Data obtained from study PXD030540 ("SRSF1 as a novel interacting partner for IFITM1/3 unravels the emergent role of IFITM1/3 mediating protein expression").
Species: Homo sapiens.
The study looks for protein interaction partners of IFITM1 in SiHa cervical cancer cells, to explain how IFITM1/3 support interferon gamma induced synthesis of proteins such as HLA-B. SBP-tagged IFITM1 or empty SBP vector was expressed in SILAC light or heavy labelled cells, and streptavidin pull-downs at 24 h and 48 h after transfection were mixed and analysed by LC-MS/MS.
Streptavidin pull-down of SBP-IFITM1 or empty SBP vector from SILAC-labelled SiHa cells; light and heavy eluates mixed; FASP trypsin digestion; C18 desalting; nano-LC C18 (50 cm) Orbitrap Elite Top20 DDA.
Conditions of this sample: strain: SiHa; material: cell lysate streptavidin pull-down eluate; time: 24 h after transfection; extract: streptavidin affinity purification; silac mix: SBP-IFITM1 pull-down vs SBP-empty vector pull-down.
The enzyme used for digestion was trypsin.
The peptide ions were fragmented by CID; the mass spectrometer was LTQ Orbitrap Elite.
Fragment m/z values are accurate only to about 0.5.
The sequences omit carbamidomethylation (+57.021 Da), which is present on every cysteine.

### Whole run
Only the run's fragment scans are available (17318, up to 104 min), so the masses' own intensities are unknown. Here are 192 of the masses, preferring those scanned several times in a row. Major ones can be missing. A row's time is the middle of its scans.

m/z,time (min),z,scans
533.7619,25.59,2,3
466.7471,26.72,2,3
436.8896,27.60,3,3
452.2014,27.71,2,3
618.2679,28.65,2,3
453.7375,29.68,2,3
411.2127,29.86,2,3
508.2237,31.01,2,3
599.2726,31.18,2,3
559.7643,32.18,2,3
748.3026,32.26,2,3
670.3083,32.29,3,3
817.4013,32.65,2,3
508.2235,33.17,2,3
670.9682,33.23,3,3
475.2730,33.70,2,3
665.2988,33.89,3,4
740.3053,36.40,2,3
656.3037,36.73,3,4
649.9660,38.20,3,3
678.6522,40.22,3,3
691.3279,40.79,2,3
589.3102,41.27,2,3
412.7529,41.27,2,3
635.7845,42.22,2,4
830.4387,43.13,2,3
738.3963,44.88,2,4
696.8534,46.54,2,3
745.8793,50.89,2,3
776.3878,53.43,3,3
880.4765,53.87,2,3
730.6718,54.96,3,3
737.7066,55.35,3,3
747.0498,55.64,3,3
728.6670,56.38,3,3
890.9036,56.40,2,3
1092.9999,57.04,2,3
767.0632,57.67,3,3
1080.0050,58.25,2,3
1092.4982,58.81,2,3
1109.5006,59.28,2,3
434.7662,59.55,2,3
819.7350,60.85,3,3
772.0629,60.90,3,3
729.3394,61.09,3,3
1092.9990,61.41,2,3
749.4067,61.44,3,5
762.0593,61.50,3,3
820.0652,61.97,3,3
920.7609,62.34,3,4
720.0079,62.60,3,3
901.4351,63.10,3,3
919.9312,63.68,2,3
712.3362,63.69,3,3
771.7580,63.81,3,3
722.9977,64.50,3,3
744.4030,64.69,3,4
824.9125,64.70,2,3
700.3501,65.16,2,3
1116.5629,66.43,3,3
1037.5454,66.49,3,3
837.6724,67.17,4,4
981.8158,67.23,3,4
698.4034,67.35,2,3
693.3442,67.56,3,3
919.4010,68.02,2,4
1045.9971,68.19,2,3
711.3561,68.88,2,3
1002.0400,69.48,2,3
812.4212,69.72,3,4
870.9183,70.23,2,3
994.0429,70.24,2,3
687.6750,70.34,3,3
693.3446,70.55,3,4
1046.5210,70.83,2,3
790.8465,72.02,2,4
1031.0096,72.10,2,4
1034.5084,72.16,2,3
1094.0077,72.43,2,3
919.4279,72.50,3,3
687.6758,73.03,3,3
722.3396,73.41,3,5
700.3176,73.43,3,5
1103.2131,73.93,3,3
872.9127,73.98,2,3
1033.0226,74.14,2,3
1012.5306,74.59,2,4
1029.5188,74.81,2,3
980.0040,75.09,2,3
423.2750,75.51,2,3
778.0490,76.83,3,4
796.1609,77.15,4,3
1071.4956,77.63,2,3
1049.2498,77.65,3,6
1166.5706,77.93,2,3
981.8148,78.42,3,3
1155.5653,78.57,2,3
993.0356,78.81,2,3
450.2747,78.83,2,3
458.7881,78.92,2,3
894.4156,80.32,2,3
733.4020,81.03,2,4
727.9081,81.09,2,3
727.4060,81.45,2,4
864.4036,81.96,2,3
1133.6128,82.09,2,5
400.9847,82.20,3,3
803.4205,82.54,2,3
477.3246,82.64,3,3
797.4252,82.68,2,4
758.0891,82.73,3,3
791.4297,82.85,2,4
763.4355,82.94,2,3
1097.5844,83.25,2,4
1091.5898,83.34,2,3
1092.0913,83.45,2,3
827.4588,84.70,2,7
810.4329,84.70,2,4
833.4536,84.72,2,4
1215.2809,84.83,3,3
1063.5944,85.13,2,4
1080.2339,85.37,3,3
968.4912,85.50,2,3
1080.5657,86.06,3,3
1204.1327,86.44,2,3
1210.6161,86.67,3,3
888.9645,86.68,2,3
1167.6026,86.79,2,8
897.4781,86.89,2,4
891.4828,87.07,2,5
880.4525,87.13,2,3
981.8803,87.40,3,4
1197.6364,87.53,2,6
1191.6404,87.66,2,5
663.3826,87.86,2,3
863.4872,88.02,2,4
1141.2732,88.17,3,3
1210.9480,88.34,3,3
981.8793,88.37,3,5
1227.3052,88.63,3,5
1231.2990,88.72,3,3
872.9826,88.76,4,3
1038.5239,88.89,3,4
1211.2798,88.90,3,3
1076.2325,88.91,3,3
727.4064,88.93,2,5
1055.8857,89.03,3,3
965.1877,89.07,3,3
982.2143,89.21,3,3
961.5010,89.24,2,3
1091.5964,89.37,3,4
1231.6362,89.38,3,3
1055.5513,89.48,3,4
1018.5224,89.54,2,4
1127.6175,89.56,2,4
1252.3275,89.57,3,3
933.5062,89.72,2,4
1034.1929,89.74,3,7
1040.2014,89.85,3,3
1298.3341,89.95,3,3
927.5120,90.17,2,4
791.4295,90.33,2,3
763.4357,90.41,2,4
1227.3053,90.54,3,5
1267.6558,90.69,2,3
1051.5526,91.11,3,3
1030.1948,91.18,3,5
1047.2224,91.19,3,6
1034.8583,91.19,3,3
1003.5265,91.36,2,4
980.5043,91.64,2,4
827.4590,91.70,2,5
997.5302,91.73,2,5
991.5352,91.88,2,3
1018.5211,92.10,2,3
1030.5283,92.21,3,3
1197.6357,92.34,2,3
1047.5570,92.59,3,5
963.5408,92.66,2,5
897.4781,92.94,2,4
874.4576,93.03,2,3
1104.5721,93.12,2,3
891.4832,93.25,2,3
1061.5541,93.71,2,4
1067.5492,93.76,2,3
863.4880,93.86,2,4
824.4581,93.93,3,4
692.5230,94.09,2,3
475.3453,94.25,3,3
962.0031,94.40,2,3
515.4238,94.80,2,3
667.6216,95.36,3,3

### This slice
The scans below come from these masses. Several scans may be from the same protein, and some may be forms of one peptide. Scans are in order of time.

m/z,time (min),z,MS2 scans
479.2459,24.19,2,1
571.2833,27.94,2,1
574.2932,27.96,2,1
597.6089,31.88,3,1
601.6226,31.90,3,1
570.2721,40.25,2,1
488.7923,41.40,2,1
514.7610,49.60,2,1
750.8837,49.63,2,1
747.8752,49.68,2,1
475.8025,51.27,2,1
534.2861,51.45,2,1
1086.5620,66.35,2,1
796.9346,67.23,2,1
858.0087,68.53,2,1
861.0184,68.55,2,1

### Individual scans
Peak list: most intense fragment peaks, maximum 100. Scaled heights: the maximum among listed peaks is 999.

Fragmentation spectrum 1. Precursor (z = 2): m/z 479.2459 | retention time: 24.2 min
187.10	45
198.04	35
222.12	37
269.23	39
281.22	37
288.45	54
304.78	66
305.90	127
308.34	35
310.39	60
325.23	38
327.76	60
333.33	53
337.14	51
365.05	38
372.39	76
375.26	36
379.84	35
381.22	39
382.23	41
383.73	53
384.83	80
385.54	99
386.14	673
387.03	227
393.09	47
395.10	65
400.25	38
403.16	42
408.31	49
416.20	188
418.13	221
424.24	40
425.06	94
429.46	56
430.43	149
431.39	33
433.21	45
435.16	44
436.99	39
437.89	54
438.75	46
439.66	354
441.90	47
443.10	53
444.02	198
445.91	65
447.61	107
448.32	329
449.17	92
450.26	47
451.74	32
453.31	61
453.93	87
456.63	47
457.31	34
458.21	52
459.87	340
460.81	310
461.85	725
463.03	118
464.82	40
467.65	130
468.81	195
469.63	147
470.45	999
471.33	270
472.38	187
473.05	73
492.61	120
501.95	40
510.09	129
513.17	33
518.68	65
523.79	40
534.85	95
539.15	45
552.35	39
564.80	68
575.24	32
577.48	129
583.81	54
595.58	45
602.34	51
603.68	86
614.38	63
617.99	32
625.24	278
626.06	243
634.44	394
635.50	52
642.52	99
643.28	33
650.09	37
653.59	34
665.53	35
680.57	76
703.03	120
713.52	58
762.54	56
Likeliest peptide: ADHGEPIGR(+6.02)
Certainty: 0.98
Next best: nothing close
Peak annotations: b2 = 187.10, b4 = 381.22, y7^2+ = 386.14, y8^2+ = 444.02, y4 = 448.32, y4 13C = 449.17, parent-H2O^2+ = 470.45, b5 = 510.09, y5 = 577.48, y6 = 634.44, y6 13C = 635.50

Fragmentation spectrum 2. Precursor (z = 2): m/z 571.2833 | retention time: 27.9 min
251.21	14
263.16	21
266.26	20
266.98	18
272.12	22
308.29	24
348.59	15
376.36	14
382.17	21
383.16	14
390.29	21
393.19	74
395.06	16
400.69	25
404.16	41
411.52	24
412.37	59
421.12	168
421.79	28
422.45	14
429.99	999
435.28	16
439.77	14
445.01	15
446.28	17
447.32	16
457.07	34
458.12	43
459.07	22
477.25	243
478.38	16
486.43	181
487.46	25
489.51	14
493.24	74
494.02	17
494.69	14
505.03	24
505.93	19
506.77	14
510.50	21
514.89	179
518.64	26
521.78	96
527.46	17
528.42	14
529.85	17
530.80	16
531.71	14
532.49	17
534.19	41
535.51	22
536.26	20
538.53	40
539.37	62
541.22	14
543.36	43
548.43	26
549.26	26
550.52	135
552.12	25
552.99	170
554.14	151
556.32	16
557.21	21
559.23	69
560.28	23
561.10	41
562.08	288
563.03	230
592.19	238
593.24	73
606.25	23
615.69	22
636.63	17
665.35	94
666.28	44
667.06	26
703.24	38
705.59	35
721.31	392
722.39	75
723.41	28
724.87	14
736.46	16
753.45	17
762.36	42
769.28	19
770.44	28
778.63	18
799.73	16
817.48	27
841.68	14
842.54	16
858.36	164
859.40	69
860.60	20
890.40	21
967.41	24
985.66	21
Likeliest peptide: LGIHEDSTNR
Certainty: 0.99
Next best: nothing close
Peak annotations: b3-H2O = 266.26, y2-NH3 = 272.12, y3 = 390.29, a4 = 393.19, b4 = 421.12, y7^2+ = 429.99, y4 = 477.25, y4 13C = 478.38, y8^2+ = 486.43, y9^2+ = 514.89, parent-H2O^2+ = 562.08, y5 = 592.19, y5 13C = 593.24, b6 = 665.35, b6 13C = 666.28, y6-H2O = 703.24, y6 = 721.31, y6 13C = 722.39, y7 = 858.36, y7 13C = 859.40, b9 = 967.41

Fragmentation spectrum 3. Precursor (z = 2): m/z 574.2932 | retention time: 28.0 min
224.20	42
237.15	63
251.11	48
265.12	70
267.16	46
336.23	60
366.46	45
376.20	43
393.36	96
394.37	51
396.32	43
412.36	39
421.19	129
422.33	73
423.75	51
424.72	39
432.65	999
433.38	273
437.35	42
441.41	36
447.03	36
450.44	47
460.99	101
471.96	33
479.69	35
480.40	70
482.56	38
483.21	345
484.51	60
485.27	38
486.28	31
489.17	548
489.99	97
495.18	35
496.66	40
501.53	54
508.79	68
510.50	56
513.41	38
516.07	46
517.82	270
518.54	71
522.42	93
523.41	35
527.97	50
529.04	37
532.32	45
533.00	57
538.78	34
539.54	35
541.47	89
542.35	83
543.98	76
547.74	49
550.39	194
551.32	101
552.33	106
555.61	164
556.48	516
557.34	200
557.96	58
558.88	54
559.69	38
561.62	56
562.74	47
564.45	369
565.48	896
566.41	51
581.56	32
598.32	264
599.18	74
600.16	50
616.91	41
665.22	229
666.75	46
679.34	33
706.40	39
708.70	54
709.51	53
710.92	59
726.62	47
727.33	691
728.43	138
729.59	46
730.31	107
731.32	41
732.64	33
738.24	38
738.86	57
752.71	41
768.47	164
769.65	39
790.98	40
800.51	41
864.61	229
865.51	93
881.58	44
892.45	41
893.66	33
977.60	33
Compared with scan 2, this peptide measures about 6.02 Da heavier. The peaks in common include scan 2's b4 and b6. Moved by the same mass: that scan's y3 to 396.32, y4 to 483.21, y5 to 598.32, y6 to 727.33, y7 to 864.61.
Likeliest peptide: LGIHEDSTNR(+6.02)
Certainty: 0.99
Next best: nothing close
Peak annotations: a4 = 393.36, y3 = 396.32, b4 = 421.19, y7^2+ = 432.65, y4 = 483.21, y8^2+ = 489.17, y9^2+ = 517.82, b5-H2O = 532.32, b5 = 550.39, parent-H2O^2+ = 565.48, y5 = 598.32, y5 13C = 599.18, b6 = 665.22, y6 = 727.33, y6 13C = 728.43, y7 = 864.61, y7 13C = 865.51

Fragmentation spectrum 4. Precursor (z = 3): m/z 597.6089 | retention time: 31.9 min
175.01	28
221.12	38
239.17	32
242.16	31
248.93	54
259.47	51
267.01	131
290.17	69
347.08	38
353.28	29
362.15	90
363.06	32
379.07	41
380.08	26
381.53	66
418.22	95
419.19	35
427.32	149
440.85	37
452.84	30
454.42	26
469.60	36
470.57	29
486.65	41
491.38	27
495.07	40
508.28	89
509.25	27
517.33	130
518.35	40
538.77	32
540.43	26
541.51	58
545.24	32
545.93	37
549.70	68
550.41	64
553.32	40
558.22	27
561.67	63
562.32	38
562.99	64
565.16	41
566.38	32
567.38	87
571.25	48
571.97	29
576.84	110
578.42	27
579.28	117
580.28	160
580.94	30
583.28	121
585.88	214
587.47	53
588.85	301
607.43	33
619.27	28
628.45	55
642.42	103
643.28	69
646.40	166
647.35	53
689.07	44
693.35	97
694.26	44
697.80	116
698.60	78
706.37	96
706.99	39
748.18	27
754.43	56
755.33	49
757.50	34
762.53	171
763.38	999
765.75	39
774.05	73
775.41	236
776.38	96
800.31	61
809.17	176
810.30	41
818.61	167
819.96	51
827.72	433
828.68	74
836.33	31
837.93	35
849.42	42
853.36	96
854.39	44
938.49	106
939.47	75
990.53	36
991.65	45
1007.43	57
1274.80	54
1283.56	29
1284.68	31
Likeliest peptide: HELQANCYEEVKDR
Certainty: 0.99
Next best: nothing close
Peak annotations: a2 = 239.17, b2 = 267.01, y2 = 290.17, b3-H2O = 362.15, b3-H2O 13C = 363.06, y3 = 418.22, y3 13C = 419.19, b7^2+ = 427.32, b4 = 508.28, b4 13C = 509.25, y4 = 517.33, y4 13C = 518.35, b5-NH3 = 562.32, b5 = 579.28, y10^2+ = 642.42, y5 = 646.40, y5 13C = 647.35, b6 = 693.35, b6 13C = 694.26, y11-NH3^2+ or y11-H2O^2+ = 697.80, y11^2+ = 706.37, y6 = 775.41, y6 13C = 776.38, b13^2+ = 809.17, y13-H2O^2+ = 818.61, y13^2+ = 827.72, b7 = 853.36, b7 13C = 854.39, y7 = 938.49, y7 13C = 939.47, y10 = 1283.56

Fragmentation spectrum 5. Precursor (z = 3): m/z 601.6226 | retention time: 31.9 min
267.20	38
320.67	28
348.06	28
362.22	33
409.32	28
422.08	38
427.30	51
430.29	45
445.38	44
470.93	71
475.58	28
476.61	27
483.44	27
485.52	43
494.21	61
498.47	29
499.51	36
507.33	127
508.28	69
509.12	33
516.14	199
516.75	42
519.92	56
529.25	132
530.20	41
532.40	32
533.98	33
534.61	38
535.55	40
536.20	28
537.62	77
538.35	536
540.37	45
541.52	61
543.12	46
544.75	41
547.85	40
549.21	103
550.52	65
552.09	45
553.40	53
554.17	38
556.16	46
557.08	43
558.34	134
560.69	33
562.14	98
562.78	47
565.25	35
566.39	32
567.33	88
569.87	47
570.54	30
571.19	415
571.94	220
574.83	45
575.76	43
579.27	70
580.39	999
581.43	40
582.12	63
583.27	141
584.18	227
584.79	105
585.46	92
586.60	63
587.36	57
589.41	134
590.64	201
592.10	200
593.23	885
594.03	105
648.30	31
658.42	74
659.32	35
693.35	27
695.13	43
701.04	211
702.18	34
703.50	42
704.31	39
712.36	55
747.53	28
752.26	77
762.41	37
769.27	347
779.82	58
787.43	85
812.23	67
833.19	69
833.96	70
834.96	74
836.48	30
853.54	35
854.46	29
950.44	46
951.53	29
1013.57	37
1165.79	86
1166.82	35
Against scan 4, this peptide measures about 12.04 Da heavier. Recurring here: scan 4's b2, b5 and b6. Shifted by that mass: scan 4's y3 to 430.29, y4 to 529.25, y5 to 658.42, y6 to 787.43, y7 to 950.44.
Likeliest peptide: HELQANCYEEVK(+6.02)DR(+6.02)
Certainty: 0.90
Next best: nothing close
Peak annotations: b2 = 267.20, y3 = 430.29, y4 = 529.25, y4 13C = 530.20, b5-NH3 = 562.14, b5 = 579.27, y5 = 658.42, y5 13C = 659.32, b6 = 693.35, y12^2+ = 769.27, y6 = 787.43, y7 = 950.44, y7 13C = 951.53

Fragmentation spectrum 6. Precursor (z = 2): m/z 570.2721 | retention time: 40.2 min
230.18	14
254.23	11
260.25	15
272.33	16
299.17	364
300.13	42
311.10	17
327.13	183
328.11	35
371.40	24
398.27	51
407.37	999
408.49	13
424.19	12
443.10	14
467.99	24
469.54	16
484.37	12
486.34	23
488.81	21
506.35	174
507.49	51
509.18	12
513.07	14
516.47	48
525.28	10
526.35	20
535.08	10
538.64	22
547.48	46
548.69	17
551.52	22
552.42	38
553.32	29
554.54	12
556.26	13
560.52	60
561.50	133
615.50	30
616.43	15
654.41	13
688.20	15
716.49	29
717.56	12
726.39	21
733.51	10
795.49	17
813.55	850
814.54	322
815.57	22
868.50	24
Likeliest peptide: YYPTEDVPR
Certainty: 0.99
Next best: nothing close
Peak annotations: a2 = 299.17, b2 = 327.13, y3 = 371.40, y7^2+ = 407.37, y4 = 486.34, y8^2+ = 488.81, parent-H2O^2+ = 561.50, y5 = 615.50, y5 13C = 616.43, y6 = 716.49, y6 13C = 717.56, y7 = 813.55, y7 13C = 814.54, b7 = 868.50

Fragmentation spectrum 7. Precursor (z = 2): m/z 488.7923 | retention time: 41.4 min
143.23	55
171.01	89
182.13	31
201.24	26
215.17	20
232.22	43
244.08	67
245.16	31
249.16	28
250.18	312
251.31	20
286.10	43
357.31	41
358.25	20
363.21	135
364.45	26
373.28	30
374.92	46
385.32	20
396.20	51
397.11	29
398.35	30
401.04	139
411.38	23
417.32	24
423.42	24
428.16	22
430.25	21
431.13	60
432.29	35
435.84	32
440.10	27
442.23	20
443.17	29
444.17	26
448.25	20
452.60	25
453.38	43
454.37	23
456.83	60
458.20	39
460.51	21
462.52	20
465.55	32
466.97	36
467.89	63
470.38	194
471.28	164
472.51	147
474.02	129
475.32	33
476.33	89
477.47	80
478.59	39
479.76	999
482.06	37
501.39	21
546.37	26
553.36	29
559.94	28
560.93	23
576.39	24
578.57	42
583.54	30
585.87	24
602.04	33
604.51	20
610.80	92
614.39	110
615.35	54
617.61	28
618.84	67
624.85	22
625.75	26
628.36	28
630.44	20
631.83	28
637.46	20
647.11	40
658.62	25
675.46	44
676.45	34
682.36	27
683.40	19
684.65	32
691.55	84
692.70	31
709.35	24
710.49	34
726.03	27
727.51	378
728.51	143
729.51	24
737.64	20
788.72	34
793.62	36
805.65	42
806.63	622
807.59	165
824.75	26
Likeliest peptide: AVDSQILPK(+6.02)
Certainty: 0.99
Next best: nothing close
Peak annotations: a2 = 143.23, b2 = 171.01, y2 = 250.18, b3 = 286.10, y3 = 363.21, b4 = 373.28, y4 = 476.33, parent-H2O^2+ = 479.76, b5 = 501.39, y5 = 604.51, b6 = 614.39, b6 13C = 615.35, y6 = 691.55, y6 13C = 692.70, b7 = 727.51, b7 13C = 728.51, y7 = 806.63, y7 13C = 807.59

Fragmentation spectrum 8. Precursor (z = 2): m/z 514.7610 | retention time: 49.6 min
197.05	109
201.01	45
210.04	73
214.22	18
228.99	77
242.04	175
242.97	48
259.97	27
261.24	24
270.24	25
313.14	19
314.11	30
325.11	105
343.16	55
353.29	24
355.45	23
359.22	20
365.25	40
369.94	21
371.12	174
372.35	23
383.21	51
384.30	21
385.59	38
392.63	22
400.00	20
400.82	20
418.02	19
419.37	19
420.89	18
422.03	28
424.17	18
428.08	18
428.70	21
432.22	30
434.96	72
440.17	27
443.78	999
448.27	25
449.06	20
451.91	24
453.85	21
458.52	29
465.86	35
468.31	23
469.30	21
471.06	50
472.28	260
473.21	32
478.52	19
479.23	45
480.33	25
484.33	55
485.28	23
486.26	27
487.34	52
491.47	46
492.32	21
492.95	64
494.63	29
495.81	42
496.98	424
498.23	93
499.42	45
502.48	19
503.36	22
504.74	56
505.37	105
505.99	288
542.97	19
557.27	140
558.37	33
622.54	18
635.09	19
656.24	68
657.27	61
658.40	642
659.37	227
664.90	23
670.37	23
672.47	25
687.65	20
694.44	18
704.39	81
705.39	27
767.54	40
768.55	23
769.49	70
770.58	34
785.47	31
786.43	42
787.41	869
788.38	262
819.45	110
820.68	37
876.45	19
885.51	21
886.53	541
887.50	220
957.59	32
Likeliest peptide: AAVEWFDGK(+6.02)
Certainty: 0.99
Next best: nothing close
Peak annotations: y2 = 210.04, b3 = 242.04, y3 = 325.11, b4-H2O = 353.29, b4 = 371.12, y7^2+ = 443.78, y4 = 472.28, y4 13C = 473.21, parent-H2O^2+ = 505.99, b5 = 557.27, b5 13C = 558.37, y5 = 658.40, y5 13C = 659.37, b6 = 704.39, b6 13C = 705.39, y6 = 787.41, y6 13C = 788.38, b7 = 819.45, y7 = 886.53, y7 13C = 887.50, y8 = 957.59

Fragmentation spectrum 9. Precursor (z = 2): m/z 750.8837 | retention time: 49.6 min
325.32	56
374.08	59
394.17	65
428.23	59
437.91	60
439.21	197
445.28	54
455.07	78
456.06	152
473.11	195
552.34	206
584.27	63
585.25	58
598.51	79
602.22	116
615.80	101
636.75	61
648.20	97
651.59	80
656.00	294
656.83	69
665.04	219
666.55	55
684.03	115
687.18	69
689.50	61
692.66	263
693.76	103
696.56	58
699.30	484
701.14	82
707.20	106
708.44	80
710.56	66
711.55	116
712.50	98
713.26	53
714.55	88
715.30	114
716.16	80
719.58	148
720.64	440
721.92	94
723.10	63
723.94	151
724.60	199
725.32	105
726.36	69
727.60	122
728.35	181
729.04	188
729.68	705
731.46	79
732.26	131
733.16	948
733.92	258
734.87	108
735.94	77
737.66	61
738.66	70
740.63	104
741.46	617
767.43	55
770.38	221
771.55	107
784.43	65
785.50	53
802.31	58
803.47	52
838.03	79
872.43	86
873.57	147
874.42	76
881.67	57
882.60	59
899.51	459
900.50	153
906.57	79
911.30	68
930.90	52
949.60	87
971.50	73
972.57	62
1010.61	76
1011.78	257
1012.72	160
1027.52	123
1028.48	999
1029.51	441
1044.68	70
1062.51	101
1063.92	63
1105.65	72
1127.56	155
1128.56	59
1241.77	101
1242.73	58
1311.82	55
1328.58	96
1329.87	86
Likeliest peptide: TASNVEEAFINTAK(+6.02)
Certainty: 0.99
Next best: nothing close
Peak annotations: b4 = 374.08, y4 = 439.21, a5 = 445.28, b5 = 473.11, y5 = 552.34, b6-H2O = 584.27, b6 = 602.22, y12^2+ = 665.04, y6 = 699.30, parent-H2O^2+ = 741.46, y7 = 770.38, y7 13C = 771.55, b8 = 802.31, y8 = 899.51, y8 13C = 900.50, y9 = 1028.48, y9 13C = 1029.51, b10 = 1062.51, y10 = 1127.56, y10 13C = 1128.56, y12 = 1328.58

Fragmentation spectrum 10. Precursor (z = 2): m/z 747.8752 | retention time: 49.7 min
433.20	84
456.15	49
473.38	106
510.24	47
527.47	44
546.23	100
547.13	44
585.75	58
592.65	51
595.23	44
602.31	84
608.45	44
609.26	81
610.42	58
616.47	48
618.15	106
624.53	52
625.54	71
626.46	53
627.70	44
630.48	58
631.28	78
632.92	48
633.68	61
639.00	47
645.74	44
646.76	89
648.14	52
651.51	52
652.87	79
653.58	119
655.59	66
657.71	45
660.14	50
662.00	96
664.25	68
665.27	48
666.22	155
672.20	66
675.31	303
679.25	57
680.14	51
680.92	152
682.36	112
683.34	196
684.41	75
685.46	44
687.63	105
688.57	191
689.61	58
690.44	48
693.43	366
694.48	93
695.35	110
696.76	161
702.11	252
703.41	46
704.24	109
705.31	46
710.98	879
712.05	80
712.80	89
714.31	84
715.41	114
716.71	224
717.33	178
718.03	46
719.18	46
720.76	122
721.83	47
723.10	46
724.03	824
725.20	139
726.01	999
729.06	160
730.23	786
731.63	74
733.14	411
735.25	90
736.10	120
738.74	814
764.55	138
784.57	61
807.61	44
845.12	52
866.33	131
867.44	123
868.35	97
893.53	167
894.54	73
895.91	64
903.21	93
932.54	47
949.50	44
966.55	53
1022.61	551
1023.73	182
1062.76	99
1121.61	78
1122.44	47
Against scan 9, this peptide measures about 6.02 Da lighter. The peaks in common include scan 9's b5, b6 and b10. Shifted by that mass: scan 9's y4 to 433.20, y5 to 546.23, y6 to 693.43, y7 to 764.55, y8 to 893.53.
Likeliest peptide: TASNVEEAFINTAK
Certainty: 0.99
Next best: nothing close
Peak annotations: y4 = 433.20, b5 = 473.38, y5 = 546.23, y5 13C = 547.13, b6 = 602.31, y12^2+ = 662.00, y6 = 693.43, y6 13C = 694.48, b7-NH3 = 714.31, parent-H2O^2+ = 738.74, y7 = 764.55, y8 = 893.53, y8 13C = 894.54, b9-NH3 = 932.54, b9 = 949.50, y9 = 1022.61, y9 13C = 1023.73, b10 = 1062.76, y10 = 1121.61, y10 13C = 1122.44

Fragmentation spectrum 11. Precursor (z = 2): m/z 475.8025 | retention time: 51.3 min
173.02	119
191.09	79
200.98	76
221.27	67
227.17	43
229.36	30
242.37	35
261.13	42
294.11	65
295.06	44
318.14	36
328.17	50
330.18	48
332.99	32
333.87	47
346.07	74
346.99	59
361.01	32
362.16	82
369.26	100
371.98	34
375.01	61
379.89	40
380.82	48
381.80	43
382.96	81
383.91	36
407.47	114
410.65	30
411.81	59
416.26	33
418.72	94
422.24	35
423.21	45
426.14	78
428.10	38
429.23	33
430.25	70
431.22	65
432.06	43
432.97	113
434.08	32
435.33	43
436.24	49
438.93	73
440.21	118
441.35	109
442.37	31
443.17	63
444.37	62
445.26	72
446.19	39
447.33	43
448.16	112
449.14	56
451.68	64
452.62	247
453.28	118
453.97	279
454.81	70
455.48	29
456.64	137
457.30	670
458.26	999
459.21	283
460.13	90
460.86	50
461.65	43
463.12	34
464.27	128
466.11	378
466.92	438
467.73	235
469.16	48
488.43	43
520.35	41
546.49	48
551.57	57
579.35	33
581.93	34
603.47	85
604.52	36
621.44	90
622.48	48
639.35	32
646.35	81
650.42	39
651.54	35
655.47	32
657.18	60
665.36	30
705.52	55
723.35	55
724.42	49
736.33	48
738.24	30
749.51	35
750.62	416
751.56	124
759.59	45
Likeliest peptide: TVETLLLR(+6.02)
Certainty: 0.35
Next best: nothing close
Peak annotations: b3 = 330.18, y3 = 407.47, parent-H2O^2+ = 466.92, y5-H2O = 603.47, y5 = 621.44, y5 13C = 622.48, y6 = 750.62, y6 13C = 751.56

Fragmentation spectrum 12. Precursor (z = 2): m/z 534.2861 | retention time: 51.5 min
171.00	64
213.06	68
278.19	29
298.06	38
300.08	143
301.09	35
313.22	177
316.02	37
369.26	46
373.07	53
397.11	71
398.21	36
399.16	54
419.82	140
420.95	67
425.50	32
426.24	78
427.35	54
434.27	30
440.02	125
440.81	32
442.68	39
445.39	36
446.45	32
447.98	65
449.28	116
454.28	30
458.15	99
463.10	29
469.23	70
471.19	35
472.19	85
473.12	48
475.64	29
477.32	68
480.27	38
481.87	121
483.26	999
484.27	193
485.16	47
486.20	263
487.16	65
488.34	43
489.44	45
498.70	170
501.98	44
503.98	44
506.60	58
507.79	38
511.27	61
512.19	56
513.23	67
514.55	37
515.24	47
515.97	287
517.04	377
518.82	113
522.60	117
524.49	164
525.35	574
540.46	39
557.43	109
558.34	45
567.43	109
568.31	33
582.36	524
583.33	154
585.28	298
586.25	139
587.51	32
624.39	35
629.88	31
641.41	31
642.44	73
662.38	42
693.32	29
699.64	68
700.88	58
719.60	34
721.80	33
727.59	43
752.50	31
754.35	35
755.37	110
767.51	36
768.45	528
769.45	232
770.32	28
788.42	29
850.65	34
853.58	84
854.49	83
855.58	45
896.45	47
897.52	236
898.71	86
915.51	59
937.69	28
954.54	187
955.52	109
Likeliest peptide: LGEWVGLCK(+6.02)
Certainty: 0.99
Next best: nothing close
Peak annotations: b3 = 300.08, y2 = 313.22, y3 = 426.24, y7^2+ = 449.28, y4 = 483.26, y4 13C = 484.27, b4 = 486.20, b4 13C = 487.16, parent-H2O^2+ = 525.35, y5 = 582.36, y5 13C = 583.33, b5 = 585.28, b5 13C = 586.25, b6-H2O = 624.39, b7 = 755.37, y6 = 768.45, y6 13C = 769.45, y7 = 897.52, y7 13C = 898.71, b8 = 915.51, y8 = 954.54, y8 13C = 955.52

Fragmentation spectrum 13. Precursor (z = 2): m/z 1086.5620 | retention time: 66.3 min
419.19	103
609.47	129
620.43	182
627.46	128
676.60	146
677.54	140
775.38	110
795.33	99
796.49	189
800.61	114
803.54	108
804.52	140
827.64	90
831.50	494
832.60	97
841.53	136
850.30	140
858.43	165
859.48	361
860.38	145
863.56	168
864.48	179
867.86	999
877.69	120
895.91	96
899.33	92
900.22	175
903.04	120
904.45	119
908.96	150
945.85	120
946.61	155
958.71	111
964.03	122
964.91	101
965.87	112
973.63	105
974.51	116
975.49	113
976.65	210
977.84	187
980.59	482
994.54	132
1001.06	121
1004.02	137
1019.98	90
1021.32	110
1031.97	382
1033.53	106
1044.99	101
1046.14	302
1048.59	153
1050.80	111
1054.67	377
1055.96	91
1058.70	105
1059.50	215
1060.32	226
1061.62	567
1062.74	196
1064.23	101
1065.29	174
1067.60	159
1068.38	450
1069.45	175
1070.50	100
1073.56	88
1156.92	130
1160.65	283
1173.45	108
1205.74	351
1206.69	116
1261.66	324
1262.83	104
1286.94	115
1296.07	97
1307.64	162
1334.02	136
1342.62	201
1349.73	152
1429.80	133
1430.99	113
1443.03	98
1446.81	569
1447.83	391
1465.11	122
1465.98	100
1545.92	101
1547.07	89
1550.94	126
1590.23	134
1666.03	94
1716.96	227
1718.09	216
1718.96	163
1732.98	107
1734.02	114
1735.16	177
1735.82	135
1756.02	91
Likeliest peptide: EILVGDVGQTVDDPYATFVK(+6.02)
Certainty: 0.99
Next best: nothing close
Peak annotations: b6-H2O = 609.47, b6 = 627.46, y7 = 831.50, y7 13C = 832.60, y16^2+ = 859.48, y8 = 946.61, b10-H2O = 994.54, y9 = 1061.62, y9 13C = 1062.74, y10 = 1160.65, y11 = 1261.66, y11 13C = 1262.83, y13-NH3 = 1429.80, y13-NH3 13C = 1430.99, y13 = 1446.81, y13 13C = 1447.83, y14 = 1545.92, y14 13C = 1547.07

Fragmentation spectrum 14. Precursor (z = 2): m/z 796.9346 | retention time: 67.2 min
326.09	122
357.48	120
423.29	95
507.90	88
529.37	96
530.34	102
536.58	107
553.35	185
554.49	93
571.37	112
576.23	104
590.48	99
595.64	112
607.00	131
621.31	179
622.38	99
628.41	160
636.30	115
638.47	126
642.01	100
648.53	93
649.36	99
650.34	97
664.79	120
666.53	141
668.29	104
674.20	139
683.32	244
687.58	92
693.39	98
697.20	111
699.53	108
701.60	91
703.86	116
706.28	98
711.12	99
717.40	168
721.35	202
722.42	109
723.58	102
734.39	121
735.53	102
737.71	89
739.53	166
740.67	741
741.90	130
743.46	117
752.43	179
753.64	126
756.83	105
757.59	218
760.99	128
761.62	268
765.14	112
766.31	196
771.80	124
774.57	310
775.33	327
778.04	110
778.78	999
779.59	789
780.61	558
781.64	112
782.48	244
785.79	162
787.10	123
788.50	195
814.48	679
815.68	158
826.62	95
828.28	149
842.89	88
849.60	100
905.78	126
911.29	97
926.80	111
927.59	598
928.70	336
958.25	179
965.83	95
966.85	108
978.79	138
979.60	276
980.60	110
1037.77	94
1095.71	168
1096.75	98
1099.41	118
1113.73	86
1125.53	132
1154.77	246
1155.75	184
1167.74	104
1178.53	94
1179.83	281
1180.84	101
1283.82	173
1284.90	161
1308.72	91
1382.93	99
Likeliest peptide: IPVENILGEVGDGFK(+6.02)
Certainty: 0.99
Next best: nothing close
Peak annotations: y3 = 357.48, y5 = 529.37, b5 = 553.35, y6 = 628.41, a6 = 638.47, b6-H2O = 648.53, b6-NH3 = 649.36, b6 = 666.53, y14^2+ = 740.67, y7 = 757.59, b7-H2O = 761.62, y8 = 814.48, y9 = 927.59, y9 13C = 928.70, y11 = 1154.77, y11 13C = 1155.75, y12 = 1283.82, y12 13C = 1284.90, y13 = 1382.93

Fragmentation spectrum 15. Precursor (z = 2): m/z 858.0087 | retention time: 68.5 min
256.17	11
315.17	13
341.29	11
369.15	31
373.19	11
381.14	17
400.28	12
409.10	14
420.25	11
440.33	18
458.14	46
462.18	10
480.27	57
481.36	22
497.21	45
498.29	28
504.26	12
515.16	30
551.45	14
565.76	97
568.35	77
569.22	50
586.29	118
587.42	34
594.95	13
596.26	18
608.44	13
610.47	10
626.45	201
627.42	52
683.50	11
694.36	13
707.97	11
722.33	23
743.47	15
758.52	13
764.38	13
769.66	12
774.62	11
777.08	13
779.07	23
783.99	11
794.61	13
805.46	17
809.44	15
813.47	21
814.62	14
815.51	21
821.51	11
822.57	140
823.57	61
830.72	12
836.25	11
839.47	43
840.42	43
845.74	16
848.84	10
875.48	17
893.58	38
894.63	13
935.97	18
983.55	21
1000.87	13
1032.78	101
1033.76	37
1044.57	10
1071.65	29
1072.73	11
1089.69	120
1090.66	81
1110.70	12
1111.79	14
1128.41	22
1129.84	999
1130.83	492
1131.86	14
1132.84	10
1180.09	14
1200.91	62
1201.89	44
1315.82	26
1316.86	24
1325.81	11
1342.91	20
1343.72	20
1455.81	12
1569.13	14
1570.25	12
Likeliest peptide: SLAQDAPPLPVPGVLLK
Certainty: 0.99
Next best: nothing close
Peak annotations: b5-H2O = 497.21, y11^2+ = 565.76, b6-H2O = 568.35, b6 = 586.29, b6 13C = 587.42, y6 = 626.45, y6 13C = 627.42, y8 = 822.57, y8 13C = 823.57, b9 = 893.58, b9 13C = 894.63, y10 = 1032.78, y10 13C = 1033.76, b11-H2O = 1071.65, b11 = 1089.69, b11 13C = 1090.66, y11 = 1129.84, y11 13C = 1130.83, y12 = 1200.91, y12 13C = 1201.89, y13 = 1315.82, y13 13C = 1316.86

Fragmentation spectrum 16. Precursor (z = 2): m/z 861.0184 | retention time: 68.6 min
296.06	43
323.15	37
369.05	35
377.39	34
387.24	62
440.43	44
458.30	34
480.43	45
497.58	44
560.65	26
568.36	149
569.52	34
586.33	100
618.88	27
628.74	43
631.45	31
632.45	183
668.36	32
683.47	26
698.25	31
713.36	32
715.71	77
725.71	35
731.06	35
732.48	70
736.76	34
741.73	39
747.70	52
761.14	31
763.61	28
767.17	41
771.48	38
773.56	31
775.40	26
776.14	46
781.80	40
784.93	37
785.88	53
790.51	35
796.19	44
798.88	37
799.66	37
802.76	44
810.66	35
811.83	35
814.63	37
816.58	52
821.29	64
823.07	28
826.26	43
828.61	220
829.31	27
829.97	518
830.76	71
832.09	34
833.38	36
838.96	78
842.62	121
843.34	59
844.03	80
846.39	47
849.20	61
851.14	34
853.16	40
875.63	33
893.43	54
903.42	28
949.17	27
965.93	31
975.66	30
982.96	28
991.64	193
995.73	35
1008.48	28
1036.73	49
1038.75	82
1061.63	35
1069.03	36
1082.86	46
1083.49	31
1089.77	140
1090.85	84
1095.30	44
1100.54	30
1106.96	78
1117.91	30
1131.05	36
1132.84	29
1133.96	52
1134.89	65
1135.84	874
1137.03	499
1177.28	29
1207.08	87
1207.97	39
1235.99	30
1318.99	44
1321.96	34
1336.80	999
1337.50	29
Compared with scan 15, this peptide measures about 6.02 Da heavier. Recurring here: scan 15's b6, b9 and b11. Moved by the same mass: that scan's y6 to 632.45, y8 to 828.61, y10 to 1038.75, y11 to 1135.84.
Likeliest peptide: SLAQDAPPLPVPGVLLK(+6.02)
Certainty: 0.99
Next best: nothing close
Peak annotations: b6-H2O = 568.36, b6-H2O 13C = 569.52, b6 = 586.33, y6 = 632.45, b7 = 683.47, y8 = 828.61, b9 = 893.43, y10 = 1038.75, b11 = 1089.77, b11 13C = 1090.85, y11 = 1135.84, y11 13C = 1137.03

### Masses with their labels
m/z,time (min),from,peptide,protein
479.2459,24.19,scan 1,ADHGEPIGR(+6.02),HSP90AB1 (or a close relative)
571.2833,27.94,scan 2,LGIHEDSTNR,HSP90AB1
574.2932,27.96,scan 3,LGIHEDSTNR(+6.02),HSP90AB1
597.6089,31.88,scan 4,HELQANCYEEVKDR,CFL1
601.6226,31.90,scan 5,HELQANCYEEVK(+6.02)DR(+6.02),CFL1
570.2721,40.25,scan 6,YYPTEDVPR,RPL6
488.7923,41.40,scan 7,AVDSQILPK(+6.02),RPL6
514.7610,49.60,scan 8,AAVEWFDGK(+6.02),EWSR1
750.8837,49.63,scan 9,TASNVEEAFINTAK(+6.02),RAB2A
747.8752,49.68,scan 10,TASNVEEAFINTAK,RAB2A
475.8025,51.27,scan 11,TVETLLLR(+6.02) (only a guess),"ACAD9, if the peptide is right"
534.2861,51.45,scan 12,LGEWVGLCK(+6.02),RPS12
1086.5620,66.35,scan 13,EILVGDVGQTVDDPYATFVK(+6.02),CFL1
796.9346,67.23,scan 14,IPVENILGEVGDGFK(+6.02),ACAD9
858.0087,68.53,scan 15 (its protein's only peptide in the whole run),SLAQDAPPLPVPGVLLK,CTAG1A (rests on one peptide)
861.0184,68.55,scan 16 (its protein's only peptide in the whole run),SLAQDAPPLPVPGVLLK(+6.02),CTAG1A (rests on one peptide)

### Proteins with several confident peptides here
- Scans 1, 2 and 3: 2 peptides of Heat shock protein HSP 90-beta (HSP90AB1, P08238). These scans cover residues 169-177 and 439-448 of its 724 residues. 1 of the peptides could also come from a close relative.
- Scans 4, 5 and 13: 2 peptides of Cofilin-1 (CFL1, P23528). These scans cover residues 54-73 and 133-146 of its 166 residues.
- Scans 6 and 7: 2 peptides of Large ribosomal subunit protein eL6 (RPL6, Q02878). These scans cover residues 115-123 and 252-260 of its 288 residues.